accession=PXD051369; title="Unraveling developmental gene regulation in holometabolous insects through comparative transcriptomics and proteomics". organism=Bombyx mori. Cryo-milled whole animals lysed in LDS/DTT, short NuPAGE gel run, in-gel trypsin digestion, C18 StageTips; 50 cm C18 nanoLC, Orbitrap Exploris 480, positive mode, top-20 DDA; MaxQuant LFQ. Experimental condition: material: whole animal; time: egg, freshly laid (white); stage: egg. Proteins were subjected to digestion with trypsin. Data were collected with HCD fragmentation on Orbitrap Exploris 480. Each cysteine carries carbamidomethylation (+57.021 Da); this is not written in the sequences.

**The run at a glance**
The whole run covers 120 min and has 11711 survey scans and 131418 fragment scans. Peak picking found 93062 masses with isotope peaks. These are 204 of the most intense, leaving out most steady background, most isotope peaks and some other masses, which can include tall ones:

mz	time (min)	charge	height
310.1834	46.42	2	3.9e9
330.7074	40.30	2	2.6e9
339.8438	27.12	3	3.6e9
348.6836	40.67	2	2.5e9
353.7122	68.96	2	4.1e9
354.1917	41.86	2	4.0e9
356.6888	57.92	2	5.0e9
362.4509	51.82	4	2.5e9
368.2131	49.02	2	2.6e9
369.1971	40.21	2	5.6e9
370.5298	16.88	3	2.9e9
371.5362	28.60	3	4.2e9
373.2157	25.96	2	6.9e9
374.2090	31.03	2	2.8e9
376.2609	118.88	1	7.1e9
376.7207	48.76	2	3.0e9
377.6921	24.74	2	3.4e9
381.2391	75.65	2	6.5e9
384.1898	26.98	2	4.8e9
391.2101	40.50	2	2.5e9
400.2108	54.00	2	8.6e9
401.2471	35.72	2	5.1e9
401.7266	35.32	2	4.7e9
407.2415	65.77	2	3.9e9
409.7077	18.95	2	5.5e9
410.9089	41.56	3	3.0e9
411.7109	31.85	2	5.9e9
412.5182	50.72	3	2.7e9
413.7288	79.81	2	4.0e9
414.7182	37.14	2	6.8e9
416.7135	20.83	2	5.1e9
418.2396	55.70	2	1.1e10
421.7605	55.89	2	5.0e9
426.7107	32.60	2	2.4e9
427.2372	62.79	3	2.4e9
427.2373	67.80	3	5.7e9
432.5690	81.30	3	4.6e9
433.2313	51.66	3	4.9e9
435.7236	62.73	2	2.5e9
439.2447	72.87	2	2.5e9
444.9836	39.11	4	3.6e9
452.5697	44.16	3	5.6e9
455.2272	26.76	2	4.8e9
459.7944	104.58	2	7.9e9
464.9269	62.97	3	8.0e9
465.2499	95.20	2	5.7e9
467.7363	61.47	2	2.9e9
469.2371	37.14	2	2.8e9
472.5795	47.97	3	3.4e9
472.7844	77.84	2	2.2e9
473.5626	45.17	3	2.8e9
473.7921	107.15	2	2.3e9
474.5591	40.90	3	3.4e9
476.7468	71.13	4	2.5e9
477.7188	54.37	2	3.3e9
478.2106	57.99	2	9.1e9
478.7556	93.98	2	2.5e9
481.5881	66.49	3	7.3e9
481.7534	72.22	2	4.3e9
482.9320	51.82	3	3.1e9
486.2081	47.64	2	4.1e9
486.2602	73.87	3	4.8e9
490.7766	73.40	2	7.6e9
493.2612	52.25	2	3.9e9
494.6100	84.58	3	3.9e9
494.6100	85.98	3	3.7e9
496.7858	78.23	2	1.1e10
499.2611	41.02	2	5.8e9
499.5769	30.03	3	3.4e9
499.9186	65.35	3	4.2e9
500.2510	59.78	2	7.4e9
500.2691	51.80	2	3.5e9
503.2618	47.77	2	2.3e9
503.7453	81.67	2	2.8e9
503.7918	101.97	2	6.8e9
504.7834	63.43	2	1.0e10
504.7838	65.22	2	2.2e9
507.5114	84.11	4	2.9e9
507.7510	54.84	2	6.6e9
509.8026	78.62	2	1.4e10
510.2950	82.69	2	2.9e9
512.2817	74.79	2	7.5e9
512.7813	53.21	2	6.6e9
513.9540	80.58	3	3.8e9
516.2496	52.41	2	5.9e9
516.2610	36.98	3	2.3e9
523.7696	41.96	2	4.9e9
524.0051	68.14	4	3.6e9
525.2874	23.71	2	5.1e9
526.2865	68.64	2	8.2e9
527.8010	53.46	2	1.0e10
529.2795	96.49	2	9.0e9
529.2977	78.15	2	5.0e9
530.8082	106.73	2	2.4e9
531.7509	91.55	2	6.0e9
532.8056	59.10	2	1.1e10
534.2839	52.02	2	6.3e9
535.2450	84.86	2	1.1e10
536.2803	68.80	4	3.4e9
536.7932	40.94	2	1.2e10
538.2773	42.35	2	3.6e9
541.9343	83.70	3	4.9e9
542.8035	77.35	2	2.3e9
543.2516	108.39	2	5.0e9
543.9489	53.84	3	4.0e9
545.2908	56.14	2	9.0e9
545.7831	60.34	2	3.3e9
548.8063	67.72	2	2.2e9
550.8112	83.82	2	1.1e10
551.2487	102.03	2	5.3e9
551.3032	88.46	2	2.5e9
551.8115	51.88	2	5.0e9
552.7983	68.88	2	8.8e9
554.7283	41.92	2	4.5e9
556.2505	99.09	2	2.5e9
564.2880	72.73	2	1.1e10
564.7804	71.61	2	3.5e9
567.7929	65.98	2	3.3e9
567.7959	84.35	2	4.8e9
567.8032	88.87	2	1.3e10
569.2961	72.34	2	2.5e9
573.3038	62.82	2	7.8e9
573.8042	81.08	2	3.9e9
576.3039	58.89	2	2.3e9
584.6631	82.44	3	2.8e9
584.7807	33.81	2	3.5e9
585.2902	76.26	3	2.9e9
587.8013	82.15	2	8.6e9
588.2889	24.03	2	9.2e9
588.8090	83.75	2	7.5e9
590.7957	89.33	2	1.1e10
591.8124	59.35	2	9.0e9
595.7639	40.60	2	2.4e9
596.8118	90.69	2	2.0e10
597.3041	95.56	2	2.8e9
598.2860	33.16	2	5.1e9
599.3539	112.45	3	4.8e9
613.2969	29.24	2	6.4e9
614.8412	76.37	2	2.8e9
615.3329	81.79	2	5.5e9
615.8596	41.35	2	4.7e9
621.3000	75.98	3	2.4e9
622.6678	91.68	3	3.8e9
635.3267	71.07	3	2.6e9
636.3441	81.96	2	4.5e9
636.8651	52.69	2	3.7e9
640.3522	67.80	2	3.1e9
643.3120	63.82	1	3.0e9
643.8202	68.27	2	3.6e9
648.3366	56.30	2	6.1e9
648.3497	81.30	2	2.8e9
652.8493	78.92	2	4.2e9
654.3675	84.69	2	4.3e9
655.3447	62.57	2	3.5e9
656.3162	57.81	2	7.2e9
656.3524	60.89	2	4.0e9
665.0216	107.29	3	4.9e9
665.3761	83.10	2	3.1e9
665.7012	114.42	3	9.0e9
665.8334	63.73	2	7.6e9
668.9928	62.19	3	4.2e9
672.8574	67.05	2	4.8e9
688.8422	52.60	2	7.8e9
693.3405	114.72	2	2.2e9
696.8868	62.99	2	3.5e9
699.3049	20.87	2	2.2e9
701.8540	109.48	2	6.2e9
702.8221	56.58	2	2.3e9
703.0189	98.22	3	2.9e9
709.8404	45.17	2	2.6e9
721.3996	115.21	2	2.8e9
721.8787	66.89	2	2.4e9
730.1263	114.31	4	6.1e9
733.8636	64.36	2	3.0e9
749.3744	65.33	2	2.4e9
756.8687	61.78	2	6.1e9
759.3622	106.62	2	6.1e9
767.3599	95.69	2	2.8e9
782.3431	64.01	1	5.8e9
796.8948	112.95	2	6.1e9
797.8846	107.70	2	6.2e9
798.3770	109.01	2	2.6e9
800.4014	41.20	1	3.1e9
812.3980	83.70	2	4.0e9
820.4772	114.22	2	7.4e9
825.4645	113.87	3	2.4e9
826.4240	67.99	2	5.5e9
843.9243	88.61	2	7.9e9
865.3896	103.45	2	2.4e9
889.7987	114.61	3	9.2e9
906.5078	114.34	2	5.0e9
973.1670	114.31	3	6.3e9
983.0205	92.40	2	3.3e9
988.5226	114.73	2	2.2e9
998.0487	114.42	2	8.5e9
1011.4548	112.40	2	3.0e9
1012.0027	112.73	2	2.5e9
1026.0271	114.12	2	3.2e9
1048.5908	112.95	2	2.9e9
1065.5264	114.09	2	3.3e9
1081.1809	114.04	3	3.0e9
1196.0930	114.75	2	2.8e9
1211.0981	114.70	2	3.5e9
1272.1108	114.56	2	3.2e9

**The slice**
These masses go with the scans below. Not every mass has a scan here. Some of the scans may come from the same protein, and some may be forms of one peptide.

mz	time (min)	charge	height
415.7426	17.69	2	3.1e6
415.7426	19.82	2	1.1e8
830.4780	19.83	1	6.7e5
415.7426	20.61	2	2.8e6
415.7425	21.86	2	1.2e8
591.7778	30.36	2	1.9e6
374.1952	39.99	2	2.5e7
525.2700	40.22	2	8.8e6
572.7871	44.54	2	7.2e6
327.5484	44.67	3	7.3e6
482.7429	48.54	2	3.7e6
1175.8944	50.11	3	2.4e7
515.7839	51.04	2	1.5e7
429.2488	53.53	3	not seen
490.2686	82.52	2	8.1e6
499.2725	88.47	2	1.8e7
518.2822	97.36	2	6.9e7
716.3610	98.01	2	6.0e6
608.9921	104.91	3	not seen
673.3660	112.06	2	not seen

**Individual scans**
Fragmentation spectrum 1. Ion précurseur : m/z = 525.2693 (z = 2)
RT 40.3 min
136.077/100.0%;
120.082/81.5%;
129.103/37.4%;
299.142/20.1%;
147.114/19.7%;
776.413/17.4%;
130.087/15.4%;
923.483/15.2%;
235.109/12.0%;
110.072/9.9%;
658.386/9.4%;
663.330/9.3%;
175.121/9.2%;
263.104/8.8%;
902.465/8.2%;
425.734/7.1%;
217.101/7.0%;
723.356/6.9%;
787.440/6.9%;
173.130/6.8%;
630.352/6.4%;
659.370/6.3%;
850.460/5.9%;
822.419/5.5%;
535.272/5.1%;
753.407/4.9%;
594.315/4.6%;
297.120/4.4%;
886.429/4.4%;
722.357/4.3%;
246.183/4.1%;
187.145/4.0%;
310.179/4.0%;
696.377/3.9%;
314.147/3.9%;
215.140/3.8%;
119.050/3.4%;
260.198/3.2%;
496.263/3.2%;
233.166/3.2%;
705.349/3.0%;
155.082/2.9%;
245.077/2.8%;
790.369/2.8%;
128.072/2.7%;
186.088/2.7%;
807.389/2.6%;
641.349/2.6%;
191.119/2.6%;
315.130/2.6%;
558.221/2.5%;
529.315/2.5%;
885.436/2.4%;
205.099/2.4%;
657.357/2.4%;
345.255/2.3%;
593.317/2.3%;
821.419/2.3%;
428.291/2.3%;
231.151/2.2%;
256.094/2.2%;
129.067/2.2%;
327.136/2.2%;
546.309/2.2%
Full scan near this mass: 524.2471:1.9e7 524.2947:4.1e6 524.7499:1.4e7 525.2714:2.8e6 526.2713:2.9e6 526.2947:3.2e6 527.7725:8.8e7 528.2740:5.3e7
Leading candidate: FDEGQQVVK - 99%
Peak identities:
imm(F)	120.082
y1-H2O	129.103
y1-NH3	130.087
y1	147.114
a2	235.109
y2	246.183
b2	263.104
internal EGQ-H2O	297.120
internal GQQ	314.147
internal EGQ	315.130
y3	345.255
y6	658.386
y7	787.440
y8-NH3	885.436
y8	902.465

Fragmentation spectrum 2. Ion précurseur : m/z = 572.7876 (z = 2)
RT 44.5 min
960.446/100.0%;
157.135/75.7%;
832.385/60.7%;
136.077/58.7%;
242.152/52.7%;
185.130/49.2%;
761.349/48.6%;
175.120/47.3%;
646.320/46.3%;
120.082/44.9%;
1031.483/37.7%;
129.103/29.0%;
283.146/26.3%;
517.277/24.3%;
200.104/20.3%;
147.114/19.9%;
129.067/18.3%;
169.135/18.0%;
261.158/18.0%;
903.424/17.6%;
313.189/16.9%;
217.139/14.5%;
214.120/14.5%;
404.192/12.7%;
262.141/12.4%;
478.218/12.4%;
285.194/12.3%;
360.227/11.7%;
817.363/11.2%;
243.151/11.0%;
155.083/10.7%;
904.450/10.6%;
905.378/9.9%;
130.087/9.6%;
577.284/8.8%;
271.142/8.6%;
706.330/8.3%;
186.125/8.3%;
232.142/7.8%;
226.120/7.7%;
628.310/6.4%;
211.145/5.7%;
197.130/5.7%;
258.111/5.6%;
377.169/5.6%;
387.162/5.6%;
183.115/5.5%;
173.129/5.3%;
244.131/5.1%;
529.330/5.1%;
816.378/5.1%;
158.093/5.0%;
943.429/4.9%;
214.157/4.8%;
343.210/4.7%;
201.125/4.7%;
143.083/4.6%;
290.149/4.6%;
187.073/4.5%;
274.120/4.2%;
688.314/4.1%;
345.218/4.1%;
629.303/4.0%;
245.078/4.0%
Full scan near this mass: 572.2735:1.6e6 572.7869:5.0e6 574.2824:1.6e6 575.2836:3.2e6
Leading candidate: LAGAADELNDR - 99%
Peak identities:
internal AG	129.067
internal AA	143.083
a2	157.135
y1-NH3	158.093
y1	175.120
b2	185.130
internal AD	187.073
internal AGA	200.104
a3	214.157
b3	242.152
internal DE	245.078
internal AAD	258.111
internal AGAA	271.142
a4	285.194
y2	290.149
b4	313.189
y3-NH3	387.162
y3	404.192
y4	517.277
y5-H2O	628.310
y5	646.320
y6	761.349
y7	832.385
y8	903.424
y9	960.446
y10	1031.483

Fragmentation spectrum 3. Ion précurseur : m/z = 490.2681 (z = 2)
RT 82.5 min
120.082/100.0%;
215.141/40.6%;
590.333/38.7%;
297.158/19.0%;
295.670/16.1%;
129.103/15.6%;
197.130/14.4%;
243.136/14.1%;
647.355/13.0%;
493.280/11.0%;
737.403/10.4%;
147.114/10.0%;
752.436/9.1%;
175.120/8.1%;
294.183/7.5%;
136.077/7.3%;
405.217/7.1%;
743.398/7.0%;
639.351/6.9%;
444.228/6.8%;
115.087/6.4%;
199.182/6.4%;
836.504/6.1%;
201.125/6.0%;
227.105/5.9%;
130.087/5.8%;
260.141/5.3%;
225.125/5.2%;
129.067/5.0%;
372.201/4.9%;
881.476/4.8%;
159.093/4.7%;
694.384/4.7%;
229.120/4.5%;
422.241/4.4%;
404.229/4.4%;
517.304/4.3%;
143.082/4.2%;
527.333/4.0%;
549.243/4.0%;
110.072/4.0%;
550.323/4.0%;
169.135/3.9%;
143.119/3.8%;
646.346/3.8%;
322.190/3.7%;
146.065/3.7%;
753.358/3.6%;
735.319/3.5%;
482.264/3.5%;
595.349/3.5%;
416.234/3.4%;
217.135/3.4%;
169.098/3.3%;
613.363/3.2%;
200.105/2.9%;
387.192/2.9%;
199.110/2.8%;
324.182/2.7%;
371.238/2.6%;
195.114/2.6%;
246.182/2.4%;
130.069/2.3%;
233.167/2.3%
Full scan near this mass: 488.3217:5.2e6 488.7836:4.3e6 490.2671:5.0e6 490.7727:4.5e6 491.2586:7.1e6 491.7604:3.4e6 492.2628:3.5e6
Leading candidate: ELFPAQFK - 99%
Peak identities:
imm(F)	120.082
y1-H2O	129.103
y1-NH3	130.087
y1	147.114
internal PA	169.098
internal AQ	200.105
a2	215.141
b2-H2O	225.125
b2	243.136
y2	294.183
y5++	295.670
internal PAQ	297.158
y3-H2O	404.229
y3-NH3	405.217
y3	422.241
internal FPAQ	444.228
y4	493.280
y5	590.333
y6	737.403

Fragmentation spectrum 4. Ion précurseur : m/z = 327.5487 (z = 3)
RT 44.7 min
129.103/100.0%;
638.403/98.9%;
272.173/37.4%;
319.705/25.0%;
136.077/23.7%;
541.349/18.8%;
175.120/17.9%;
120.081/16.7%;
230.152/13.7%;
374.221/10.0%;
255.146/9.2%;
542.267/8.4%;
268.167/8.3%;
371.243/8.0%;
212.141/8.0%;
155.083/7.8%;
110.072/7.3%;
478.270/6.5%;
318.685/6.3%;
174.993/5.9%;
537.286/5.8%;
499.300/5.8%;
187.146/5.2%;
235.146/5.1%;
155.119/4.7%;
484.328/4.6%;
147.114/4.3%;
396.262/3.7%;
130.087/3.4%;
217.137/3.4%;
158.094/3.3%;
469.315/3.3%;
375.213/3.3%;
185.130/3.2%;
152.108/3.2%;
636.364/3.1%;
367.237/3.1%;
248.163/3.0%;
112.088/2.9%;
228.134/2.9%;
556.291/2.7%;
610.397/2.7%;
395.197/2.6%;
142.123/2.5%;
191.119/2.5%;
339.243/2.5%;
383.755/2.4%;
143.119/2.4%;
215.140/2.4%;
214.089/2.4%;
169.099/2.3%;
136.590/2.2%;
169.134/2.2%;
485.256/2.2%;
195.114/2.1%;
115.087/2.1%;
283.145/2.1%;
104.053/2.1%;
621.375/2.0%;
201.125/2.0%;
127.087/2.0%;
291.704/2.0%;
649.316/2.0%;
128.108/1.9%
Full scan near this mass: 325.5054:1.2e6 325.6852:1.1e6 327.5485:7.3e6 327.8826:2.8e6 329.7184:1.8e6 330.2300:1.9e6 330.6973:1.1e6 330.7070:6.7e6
Leading candidate: LTKPGLVPR - 99%
Peak identities:
imm(R-NH3)	112.088
internal PG-CO	127.087
y2++	136.590
internal PG	155.083
y1-NH3	158.094
y1	175.120
a2	187.146
internal TK-H2O	212.141
b2	215.140
internal TK	230.152
y2-NH3	255.146
internal PGL	268.167
y2	272.173
y6++	319.705
internal PGLV	367.237
y3	371.243
y7++	383.755
internal KPGL	396.262
y4	484.328
y5	541.349
b6	610.397
y6-NH3	621.375
y6	638.403

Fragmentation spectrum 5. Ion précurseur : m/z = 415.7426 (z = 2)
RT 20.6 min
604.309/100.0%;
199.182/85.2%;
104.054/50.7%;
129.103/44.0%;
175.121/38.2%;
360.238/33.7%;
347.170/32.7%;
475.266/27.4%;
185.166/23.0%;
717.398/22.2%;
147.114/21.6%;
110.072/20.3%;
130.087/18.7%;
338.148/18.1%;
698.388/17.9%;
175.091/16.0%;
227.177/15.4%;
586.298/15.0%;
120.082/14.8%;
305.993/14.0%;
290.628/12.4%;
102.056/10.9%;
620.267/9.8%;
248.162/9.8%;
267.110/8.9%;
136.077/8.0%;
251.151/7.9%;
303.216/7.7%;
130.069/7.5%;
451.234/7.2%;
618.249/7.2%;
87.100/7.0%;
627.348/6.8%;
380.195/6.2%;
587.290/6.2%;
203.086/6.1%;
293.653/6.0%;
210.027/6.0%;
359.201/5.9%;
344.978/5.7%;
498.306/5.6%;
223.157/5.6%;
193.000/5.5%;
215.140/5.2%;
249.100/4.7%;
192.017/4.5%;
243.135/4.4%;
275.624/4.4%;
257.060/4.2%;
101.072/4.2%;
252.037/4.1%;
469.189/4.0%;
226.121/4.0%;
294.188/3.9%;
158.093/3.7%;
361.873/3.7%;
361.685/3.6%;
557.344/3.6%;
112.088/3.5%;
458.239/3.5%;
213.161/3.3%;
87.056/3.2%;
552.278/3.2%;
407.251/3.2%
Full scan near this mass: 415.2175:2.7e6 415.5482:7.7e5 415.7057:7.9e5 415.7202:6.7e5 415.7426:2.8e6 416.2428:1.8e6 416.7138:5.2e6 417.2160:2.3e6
Leading candidate: LIEDGKR - 95%
Peak identities:
imm(E)	102.056
imm(R-NH3)	112.088
y1-NH3	158.093
y1	175.121
a2	199.182
internal IE-CO	215.140
b2	227.177
internal IE	243.135
y5-H2O++	293.653
y2	303.216
y6++	359.201
y3	360.238
y4-NH3	458.239
y4	475.266
y5-H2O	586.298
y5	604.309
y6	717.398
Probable co-eluting peptide: MAEHITK, charge 2, m/z 415.22; its peaks: y1 147.114, b2 203.086, y2 248.162, b4 469.189, y4 498.306, y5 627.348, y6 698.388

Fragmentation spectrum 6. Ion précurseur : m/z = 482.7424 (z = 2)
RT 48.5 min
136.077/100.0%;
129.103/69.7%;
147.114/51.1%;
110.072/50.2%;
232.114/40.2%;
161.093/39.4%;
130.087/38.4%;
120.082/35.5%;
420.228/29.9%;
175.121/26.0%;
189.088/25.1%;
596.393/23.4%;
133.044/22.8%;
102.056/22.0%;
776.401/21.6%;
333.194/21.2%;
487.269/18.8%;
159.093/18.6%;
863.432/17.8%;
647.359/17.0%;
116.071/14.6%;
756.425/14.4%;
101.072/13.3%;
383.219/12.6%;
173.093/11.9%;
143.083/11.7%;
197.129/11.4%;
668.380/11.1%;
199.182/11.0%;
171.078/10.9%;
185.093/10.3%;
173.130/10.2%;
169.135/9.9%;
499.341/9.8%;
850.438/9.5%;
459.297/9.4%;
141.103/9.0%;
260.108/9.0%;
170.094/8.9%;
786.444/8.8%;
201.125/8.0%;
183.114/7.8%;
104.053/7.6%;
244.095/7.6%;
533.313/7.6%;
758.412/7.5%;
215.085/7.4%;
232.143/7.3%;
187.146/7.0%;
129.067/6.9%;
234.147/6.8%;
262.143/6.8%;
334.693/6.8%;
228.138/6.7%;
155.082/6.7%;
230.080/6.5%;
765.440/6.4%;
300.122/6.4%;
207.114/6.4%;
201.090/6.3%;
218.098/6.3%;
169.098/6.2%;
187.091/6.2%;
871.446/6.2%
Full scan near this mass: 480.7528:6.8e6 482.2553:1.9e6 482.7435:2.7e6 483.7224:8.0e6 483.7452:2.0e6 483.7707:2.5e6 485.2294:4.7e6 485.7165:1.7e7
Leading candidate: TSENISWK - 99%
Peak identities:
imm(E)	102.056
y1-H2O	129.103
y1-NH3	130.087
y1	147.114
imm(W)	159.093
a2	161.093
b2-H2O	171.078
b2	189.088
b3-H2O	300.122
y2	333.194
y3	420.228
y4	533.313
y5	647.359
y6	776.401
y7	863.432

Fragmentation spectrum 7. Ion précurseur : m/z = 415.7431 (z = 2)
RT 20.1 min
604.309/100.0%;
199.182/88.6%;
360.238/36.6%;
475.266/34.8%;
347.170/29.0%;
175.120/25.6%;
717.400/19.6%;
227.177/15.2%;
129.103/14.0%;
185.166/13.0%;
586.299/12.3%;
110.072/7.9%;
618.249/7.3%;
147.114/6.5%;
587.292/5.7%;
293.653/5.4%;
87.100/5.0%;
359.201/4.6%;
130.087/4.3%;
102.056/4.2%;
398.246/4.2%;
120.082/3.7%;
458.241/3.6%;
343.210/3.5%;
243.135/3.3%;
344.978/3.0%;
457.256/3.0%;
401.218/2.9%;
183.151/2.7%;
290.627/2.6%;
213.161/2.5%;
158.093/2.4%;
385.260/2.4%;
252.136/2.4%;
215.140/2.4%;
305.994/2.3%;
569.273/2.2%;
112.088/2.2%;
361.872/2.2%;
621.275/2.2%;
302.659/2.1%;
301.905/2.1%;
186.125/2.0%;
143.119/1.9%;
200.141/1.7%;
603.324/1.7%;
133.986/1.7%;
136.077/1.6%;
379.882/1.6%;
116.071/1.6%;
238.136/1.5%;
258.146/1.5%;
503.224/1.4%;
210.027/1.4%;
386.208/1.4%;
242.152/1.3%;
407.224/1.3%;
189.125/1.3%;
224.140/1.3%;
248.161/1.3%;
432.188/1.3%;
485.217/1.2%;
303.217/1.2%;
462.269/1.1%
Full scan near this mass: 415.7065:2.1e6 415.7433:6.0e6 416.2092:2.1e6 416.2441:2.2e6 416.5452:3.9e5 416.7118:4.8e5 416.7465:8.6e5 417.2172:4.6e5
The same precursor as scan 5. The peaks in common include that scan's b2, y1, y2, y3, y4, y5, y6 and y6++.
Leading candidate: LIEDGKR - 95%
Peak identities:
imm(E)	102.056
imm(R-NH3)	112.088
y1-NH3	158.093
y1	175.120
internal GK	186.125
a2	199.182
internal IE-CO	215.140
b2	227.177
y4++	238.136
internal IE	243.135
y5-H2O++	293.653
y5++	302.659
y2	303.217
y3-NH3	343.210
y6++	359.201
y3	360.238
y4-H2O	457.256
y4-NH3	458.241
y4	475.266
y5-H2O	586.299
y5	604.309
y6	717.400

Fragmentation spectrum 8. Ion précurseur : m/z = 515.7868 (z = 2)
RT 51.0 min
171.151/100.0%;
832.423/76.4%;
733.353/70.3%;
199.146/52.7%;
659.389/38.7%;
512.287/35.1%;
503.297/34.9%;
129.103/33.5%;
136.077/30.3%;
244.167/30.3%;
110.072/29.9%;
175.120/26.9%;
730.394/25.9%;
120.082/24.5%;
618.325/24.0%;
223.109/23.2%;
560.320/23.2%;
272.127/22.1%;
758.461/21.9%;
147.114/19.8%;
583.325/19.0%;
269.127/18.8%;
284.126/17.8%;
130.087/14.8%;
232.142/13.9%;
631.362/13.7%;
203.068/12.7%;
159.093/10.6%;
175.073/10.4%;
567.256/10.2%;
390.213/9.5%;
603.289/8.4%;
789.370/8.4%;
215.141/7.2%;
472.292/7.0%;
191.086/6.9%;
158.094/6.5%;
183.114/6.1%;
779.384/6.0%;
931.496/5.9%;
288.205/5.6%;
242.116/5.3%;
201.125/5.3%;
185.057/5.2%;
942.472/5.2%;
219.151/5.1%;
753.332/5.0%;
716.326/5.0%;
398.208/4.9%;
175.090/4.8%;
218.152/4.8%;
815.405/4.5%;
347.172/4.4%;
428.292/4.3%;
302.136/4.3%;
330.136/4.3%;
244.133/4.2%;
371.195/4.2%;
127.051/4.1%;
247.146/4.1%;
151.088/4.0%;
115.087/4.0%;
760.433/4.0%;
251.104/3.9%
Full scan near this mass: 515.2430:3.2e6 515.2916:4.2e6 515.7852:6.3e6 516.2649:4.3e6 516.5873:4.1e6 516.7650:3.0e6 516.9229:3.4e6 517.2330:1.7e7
Leading candidate: GDVVVNAVTR via the M+1 peak - 55%
Peak identities:
y1-NH3	158.094
y1	175.120
a3	244.133
b3	272.127
b4	371.195
y5	560.320
y6	659.389
y7	758.461

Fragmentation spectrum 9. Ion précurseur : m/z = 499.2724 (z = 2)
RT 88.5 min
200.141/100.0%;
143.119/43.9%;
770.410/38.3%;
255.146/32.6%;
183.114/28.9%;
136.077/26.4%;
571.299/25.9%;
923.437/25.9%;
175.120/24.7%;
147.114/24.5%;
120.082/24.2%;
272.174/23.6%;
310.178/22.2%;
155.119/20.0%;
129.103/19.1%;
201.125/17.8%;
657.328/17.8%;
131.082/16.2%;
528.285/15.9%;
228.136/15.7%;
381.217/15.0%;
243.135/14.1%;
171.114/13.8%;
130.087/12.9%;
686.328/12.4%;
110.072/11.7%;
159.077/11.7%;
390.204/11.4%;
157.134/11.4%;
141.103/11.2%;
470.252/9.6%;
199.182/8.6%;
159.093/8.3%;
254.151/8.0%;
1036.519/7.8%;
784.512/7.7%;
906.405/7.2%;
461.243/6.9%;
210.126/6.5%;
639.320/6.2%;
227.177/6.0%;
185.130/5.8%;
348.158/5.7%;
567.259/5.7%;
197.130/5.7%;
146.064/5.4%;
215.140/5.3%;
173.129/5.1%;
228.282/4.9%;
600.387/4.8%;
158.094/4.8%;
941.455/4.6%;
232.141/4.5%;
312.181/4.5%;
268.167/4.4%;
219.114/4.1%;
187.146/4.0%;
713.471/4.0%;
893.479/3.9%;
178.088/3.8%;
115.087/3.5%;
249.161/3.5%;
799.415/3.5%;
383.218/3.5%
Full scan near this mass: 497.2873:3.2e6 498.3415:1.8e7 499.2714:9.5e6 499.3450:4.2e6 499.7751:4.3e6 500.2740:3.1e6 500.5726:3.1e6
Leading candidate: NILEFAYK - 99%
Peak identities:
imm(F)	120.082
y1-H2O	129.103
y1-NH3	130.087
imm(Y)	136.077
y1	147.114
a2	200.141
b2-H2O	210.126
b2	228.136
y2	310.178
internal EFA	348.158
y3	381.217
internal LEF	390.204
internal LEFA	461.243
y4	528.285
y5-H2O	639.320
y5	657.328
y6	770.410

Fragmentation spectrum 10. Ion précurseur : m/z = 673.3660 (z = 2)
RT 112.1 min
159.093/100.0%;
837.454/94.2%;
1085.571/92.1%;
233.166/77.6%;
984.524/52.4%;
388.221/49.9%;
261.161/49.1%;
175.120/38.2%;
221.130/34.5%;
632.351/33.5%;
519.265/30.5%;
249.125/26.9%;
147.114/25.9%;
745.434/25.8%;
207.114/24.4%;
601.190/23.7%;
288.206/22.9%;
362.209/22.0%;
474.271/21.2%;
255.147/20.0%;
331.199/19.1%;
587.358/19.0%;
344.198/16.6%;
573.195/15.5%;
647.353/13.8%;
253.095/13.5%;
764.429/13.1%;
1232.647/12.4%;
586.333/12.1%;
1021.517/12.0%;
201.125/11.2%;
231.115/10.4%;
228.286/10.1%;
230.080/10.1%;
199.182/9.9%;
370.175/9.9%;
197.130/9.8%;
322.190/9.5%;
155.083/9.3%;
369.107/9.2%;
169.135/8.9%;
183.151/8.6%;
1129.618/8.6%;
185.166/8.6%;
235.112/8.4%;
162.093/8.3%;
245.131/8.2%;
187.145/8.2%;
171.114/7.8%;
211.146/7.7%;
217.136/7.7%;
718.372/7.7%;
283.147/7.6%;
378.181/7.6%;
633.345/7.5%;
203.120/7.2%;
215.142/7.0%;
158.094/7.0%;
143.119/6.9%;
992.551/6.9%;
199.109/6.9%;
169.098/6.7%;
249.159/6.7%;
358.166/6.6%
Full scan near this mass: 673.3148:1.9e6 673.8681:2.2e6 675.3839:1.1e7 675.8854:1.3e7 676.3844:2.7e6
Leading candidate: LFTFYSLGEIR - 99%
Peak identities:
internal LG-CO	143.119
y1-NH3	158.094
internal LG	171.114
y1	175.120
internal SL	201.125
internal FT-CO	221.130
internal FT-H2O	231.115
a2	233.166
internal FT	249.125
b2	261.161
y2	288.206
b3-H2O	344.198
b3	362.209
y4	474.271
y5	587.358
y7	837.454
y8	984.524
y9	1085.571
y10	1232.647

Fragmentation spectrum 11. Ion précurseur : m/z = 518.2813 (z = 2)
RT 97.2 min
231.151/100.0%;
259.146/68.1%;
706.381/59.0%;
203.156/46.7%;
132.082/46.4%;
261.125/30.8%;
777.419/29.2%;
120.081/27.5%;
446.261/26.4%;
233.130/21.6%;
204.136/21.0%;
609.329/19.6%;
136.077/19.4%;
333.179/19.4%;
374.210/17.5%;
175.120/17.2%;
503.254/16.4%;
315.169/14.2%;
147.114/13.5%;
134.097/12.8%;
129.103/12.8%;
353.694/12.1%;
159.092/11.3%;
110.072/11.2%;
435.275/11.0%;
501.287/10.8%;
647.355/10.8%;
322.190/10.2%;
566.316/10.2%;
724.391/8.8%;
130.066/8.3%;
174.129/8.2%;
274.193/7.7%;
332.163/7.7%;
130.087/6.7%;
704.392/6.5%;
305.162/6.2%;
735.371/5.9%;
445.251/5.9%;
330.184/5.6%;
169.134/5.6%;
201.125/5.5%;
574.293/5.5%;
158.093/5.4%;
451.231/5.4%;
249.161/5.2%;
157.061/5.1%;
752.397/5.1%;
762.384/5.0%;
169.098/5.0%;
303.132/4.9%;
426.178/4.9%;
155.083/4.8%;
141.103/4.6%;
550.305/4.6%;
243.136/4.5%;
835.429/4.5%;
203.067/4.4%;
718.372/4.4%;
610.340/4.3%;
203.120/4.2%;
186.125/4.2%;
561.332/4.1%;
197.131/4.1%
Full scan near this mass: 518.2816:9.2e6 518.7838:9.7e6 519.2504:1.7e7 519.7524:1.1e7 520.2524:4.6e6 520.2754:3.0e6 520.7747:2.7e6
Leading candidate: IMSLTDTVR - 35%
Peak identities:
y1-NH3	158.093
y1	175.120
y2	274.193
b3	332.163
b4	445.251
y5-NH3	574.293
y6	704.392
b7	762.384

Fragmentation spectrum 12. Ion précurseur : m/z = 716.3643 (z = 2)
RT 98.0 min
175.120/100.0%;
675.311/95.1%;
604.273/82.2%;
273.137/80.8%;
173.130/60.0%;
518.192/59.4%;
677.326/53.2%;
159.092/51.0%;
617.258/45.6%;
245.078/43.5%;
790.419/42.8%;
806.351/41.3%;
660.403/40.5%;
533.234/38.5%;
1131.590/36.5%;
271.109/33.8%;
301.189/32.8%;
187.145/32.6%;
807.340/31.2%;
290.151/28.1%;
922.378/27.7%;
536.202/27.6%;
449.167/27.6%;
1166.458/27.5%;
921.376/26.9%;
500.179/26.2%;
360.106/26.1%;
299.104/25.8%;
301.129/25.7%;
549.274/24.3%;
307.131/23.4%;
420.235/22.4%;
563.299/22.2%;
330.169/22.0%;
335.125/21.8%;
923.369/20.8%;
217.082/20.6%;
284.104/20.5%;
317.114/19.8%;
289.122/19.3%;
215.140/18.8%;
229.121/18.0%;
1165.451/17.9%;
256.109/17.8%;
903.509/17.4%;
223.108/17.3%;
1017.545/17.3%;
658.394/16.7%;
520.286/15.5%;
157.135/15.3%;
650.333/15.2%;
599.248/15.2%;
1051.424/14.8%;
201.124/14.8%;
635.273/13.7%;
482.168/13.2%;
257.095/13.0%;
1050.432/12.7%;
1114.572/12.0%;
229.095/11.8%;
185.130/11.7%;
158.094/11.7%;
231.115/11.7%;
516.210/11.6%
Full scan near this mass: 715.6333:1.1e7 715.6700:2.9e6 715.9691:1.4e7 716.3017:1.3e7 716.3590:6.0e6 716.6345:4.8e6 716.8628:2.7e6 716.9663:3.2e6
Leading candidate: NWNNLLQECLK - 90%
Peak identities:
imm(W)	159.092
a2	273.137
b2-NH3	284.104
b2	301.129
y5-H2O++	330.169
y3	420.235
y4	549.274
y10-H2O++	650.333
y5	677.326
y6	790.419
y7	903.509
y8	1017.545
y9-NH3	1114.572
y9	1131.590

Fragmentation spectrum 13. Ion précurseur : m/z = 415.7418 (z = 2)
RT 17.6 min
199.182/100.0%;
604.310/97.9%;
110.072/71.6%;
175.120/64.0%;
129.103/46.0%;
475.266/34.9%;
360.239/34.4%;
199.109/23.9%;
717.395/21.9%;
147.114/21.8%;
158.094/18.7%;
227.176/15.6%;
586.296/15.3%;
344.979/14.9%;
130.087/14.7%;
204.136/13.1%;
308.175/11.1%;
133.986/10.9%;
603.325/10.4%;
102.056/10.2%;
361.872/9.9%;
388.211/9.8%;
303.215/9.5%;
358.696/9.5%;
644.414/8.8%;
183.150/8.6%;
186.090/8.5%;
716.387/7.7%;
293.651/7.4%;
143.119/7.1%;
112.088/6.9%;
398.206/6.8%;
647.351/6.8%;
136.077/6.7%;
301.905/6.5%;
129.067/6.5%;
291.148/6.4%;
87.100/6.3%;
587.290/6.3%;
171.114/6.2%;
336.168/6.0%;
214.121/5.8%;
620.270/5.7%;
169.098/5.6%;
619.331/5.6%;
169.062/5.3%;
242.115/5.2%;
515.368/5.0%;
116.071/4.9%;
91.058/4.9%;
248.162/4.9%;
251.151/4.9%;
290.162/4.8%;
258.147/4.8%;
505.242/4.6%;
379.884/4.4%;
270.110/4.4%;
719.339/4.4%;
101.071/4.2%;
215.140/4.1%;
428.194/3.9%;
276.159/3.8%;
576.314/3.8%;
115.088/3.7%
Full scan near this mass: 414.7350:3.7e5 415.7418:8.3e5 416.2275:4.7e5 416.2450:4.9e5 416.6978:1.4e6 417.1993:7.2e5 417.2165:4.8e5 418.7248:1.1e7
Same precursor as scan 5, but 3 min earlier. Shared peaks include that scan's b2, y1, y2, y3, y4, y5 and y6.
Leading candidate: LIEDGKR - 98%
Peak identities:
imm(E)	102.056
imm(R-NH3)	112.088
y1-NH3	158.094
y1	175.120
a2	199.182
b2	227.176
y5-H2O++	293.651
y2	303.215
y3	360.239
y4	475.266
y5-H2O	586.296
y5-NH3	587.290
y5	604.310
y6	717.395

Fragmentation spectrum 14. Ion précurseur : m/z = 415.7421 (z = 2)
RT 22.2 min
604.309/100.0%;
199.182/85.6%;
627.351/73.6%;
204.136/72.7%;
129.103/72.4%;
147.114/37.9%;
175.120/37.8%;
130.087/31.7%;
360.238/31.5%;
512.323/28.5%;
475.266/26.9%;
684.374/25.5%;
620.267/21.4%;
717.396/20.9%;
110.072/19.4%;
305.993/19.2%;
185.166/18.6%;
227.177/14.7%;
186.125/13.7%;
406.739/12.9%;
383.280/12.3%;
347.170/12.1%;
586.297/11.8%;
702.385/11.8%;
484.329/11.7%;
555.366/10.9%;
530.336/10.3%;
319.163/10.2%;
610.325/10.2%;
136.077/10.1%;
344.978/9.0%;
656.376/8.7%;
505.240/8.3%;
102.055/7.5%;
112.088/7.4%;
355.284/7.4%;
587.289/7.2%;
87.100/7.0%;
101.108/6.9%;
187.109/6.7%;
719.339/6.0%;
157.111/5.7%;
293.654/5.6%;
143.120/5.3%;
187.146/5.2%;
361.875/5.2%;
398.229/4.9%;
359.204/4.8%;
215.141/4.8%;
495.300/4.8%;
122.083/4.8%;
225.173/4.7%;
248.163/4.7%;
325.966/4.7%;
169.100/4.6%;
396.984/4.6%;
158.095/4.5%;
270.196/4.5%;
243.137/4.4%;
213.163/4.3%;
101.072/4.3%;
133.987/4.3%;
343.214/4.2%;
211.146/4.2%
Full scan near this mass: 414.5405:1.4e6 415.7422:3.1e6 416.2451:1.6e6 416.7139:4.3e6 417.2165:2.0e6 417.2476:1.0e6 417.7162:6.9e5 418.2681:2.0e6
Leading candidate: RLIEDGK - 95%
Peak identities:
imm(K)	101.108
imm(E)	102.055
imm(R-NH3)	112.088
y1-H2O	129.103
y1-NH3	130.087
y1	147.114
y2-H2O	186.125
y2-NH3	187.109
y2	204.136
b2	270.196
y3	319.163
a3	355.284
b3	383.280
precursor-H2O++	406.739
a4	484.329
b4-NH3	495.300
b4	512.323
b5-NH3	610.325
b5	627.351
a6	656.376
b6	684.374

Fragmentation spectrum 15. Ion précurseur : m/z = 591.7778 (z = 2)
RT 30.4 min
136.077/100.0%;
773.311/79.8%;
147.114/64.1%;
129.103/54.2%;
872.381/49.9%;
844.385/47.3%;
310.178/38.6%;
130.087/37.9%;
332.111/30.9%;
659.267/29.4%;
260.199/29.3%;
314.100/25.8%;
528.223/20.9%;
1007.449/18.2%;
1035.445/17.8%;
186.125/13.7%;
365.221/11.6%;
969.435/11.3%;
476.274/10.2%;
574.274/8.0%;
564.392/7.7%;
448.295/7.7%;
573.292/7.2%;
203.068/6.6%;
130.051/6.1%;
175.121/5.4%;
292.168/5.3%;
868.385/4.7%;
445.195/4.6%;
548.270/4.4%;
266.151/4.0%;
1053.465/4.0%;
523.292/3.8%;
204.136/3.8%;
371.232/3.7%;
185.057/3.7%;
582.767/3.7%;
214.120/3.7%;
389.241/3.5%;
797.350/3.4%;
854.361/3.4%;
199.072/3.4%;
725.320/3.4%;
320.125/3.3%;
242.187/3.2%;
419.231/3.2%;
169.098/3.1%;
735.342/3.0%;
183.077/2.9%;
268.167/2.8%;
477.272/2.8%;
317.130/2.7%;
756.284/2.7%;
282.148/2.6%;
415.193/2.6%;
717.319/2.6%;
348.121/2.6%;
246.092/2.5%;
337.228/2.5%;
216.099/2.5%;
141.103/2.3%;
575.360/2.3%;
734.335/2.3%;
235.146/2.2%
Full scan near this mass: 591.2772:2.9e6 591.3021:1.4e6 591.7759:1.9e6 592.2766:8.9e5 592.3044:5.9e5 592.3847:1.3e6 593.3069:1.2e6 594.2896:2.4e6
Leading candidate: NVTAQDDTYR - 50%
Peak identities:
imm(Y)	136.077
y1	175.121
a2	186.125
b2	214.120
precursor-H2O++	582.767
y6	797.350
y7	868.385
y8	969.435

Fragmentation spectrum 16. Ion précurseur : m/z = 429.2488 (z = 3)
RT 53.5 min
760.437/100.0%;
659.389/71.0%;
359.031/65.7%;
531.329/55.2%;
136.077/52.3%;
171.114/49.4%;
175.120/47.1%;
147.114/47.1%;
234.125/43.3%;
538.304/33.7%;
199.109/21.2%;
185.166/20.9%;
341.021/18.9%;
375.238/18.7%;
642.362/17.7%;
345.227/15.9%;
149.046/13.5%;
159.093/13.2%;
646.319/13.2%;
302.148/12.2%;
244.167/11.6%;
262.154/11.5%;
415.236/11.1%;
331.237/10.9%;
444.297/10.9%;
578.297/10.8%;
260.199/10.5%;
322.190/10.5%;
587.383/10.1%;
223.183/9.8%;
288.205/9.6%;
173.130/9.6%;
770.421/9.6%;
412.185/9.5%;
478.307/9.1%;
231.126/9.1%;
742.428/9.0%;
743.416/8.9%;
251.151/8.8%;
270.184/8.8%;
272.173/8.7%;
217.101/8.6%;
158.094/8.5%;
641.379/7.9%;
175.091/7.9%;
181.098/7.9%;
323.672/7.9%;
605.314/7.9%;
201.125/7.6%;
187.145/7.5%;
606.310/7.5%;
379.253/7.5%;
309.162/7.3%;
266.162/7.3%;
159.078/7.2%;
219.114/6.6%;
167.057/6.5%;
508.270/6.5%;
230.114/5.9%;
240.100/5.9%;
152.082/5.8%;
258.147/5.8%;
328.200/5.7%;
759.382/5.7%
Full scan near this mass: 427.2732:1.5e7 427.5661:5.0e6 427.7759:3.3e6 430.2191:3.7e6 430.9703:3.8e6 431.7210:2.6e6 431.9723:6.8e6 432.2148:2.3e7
Leading candidate: KHILNDSFALK - 50%
Peak identities:
y1	147.114
y2	260.199
b2	266.162
y3	331.237
y4	478.307

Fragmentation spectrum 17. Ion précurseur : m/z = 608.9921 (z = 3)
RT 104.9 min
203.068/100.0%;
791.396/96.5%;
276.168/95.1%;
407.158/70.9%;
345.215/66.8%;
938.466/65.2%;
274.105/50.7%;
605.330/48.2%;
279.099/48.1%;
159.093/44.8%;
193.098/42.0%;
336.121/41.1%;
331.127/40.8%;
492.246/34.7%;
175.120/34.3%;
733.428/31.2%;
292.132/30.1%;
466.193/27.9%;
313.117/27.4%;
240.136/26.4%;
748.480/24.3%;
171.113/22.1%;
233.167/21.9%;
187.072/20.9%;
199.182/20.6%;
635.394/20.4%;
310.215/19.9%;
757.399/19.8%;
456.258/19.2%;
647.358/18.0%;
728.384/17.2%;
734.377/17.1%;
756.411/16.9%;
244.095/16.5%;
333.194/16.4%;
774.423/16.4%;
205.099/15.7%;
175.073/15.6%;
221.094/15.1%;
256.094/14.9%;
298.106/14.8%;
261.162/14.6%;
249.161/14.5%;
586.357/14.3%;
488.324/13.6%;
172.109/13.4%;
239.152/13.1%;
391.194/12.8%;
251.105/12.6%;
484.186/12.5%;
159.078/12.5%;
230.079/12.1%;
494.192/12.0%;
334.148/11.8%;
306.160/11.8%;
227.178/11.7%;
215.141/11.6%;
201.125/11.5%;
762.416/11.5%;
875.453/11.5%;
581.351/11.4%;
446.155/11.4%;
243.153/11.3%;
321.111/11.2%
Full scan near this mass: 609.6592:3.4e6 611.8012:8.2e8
Leading candidate: QKPGISYLFGELTDTR - 99%
Peak identities:
y1	175.120
b2-H2O	239.152
b2-NH3	240.136
y2	276.168
y3	391.194
y4	492.246
y5	605.330
y6	734.377
b7-H2O	756.411
b7-NH3	757.399
b7	774.423
y7	791.396
y8	938.466

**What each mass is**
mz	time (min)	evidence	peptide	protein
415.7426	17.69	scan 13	LIEDGKR	Microvitellogenin-like (A0A8R2DPG3)
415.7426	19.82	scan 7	LIEDGKR	Microvitellogenin-like (A0A8R2DPG3)
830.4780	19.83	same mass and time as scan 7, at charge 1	LIEDGKR	Microvitellogenin-like (A0A8R2DPG3)
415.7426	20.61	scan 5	LIEDGKR	Microvitellogenin-like (A0A8R2DPG3)
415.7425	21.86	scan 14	RLIEDGK	Microvitellogenin-like (A0A8R2DPG3)
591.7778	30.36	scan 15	NVTAQDDTYR (uncertain)	Spectrin beta chain (A0A8R2R021), if the peptide is right
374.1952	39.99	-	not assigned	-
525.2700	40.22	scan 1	FDEGQQVVK	Microvitellogenin-like (A0A8R2DPG3)
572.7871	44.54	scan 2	LAGAADELNDR	Microvitellogenin-like (A0A8R2DPG3)
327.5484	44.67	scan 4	LTKPGLVPR	Nucleoporin Ndc1 (A0A8R2QS19)
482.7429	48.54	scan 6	TSENISWK	Microvitellogenin-like (A0A8R2DPG3)
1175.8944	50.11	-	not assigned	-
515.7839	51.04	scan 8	GDVVVNAVTR via the M+1 peak (uncertain)	Microvitellogenin-like (A0A8R2DPG3), if the peptide is right
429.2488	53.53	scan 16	KHILNDSFALK (only a guess)	Nucleoporin Ndc1 (A0A8R2QS19), if the peptide is right
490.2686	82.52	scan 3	ELFPAQFK	Microvitellogenin-like (A0A8R2DPG3)
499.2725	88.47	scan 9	NILEFAYK	Microvitellogenin-like (A0A8R2DPG3)
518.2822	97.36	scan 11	IMSLTDTVR (only a guess)	Nucleoporin Ndc1 (A0A8R2QS19), if the peptide is right
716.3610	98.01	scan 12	NWNNLLQECLK	Nucleoporin Ndc1 (A0A8R2QS19)
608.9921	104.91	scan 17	QKPGISYLFGELTDTR	Nucleoporin Ndc1 (A0A8R2QS19)
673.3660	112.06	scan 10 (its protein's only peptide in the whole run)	LFTFYSLGEIR	Tyrosine--tRNA ligase (A0A8R1WKM3) (rests on one peptide)

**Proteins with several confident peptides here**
- Scans 1, 2, 3, 5, 6, 7, 9, 13 and 14: 7 peptides of Microvitellogenin-like (A0A8R2DPG3). These scans cover residues 68-83, 87-103, 124-134 and 144-151 of its 261 residues. Scan 8 may belong here too.
- Scans 4, 12 and 17: 3 peptides of Nucleoporin Ndc1 (A0A8R2QS19). These scans cover residues 292-302, 386-401 and 456-464 of its 521 residues. Scans 11 and 16 may belong here too.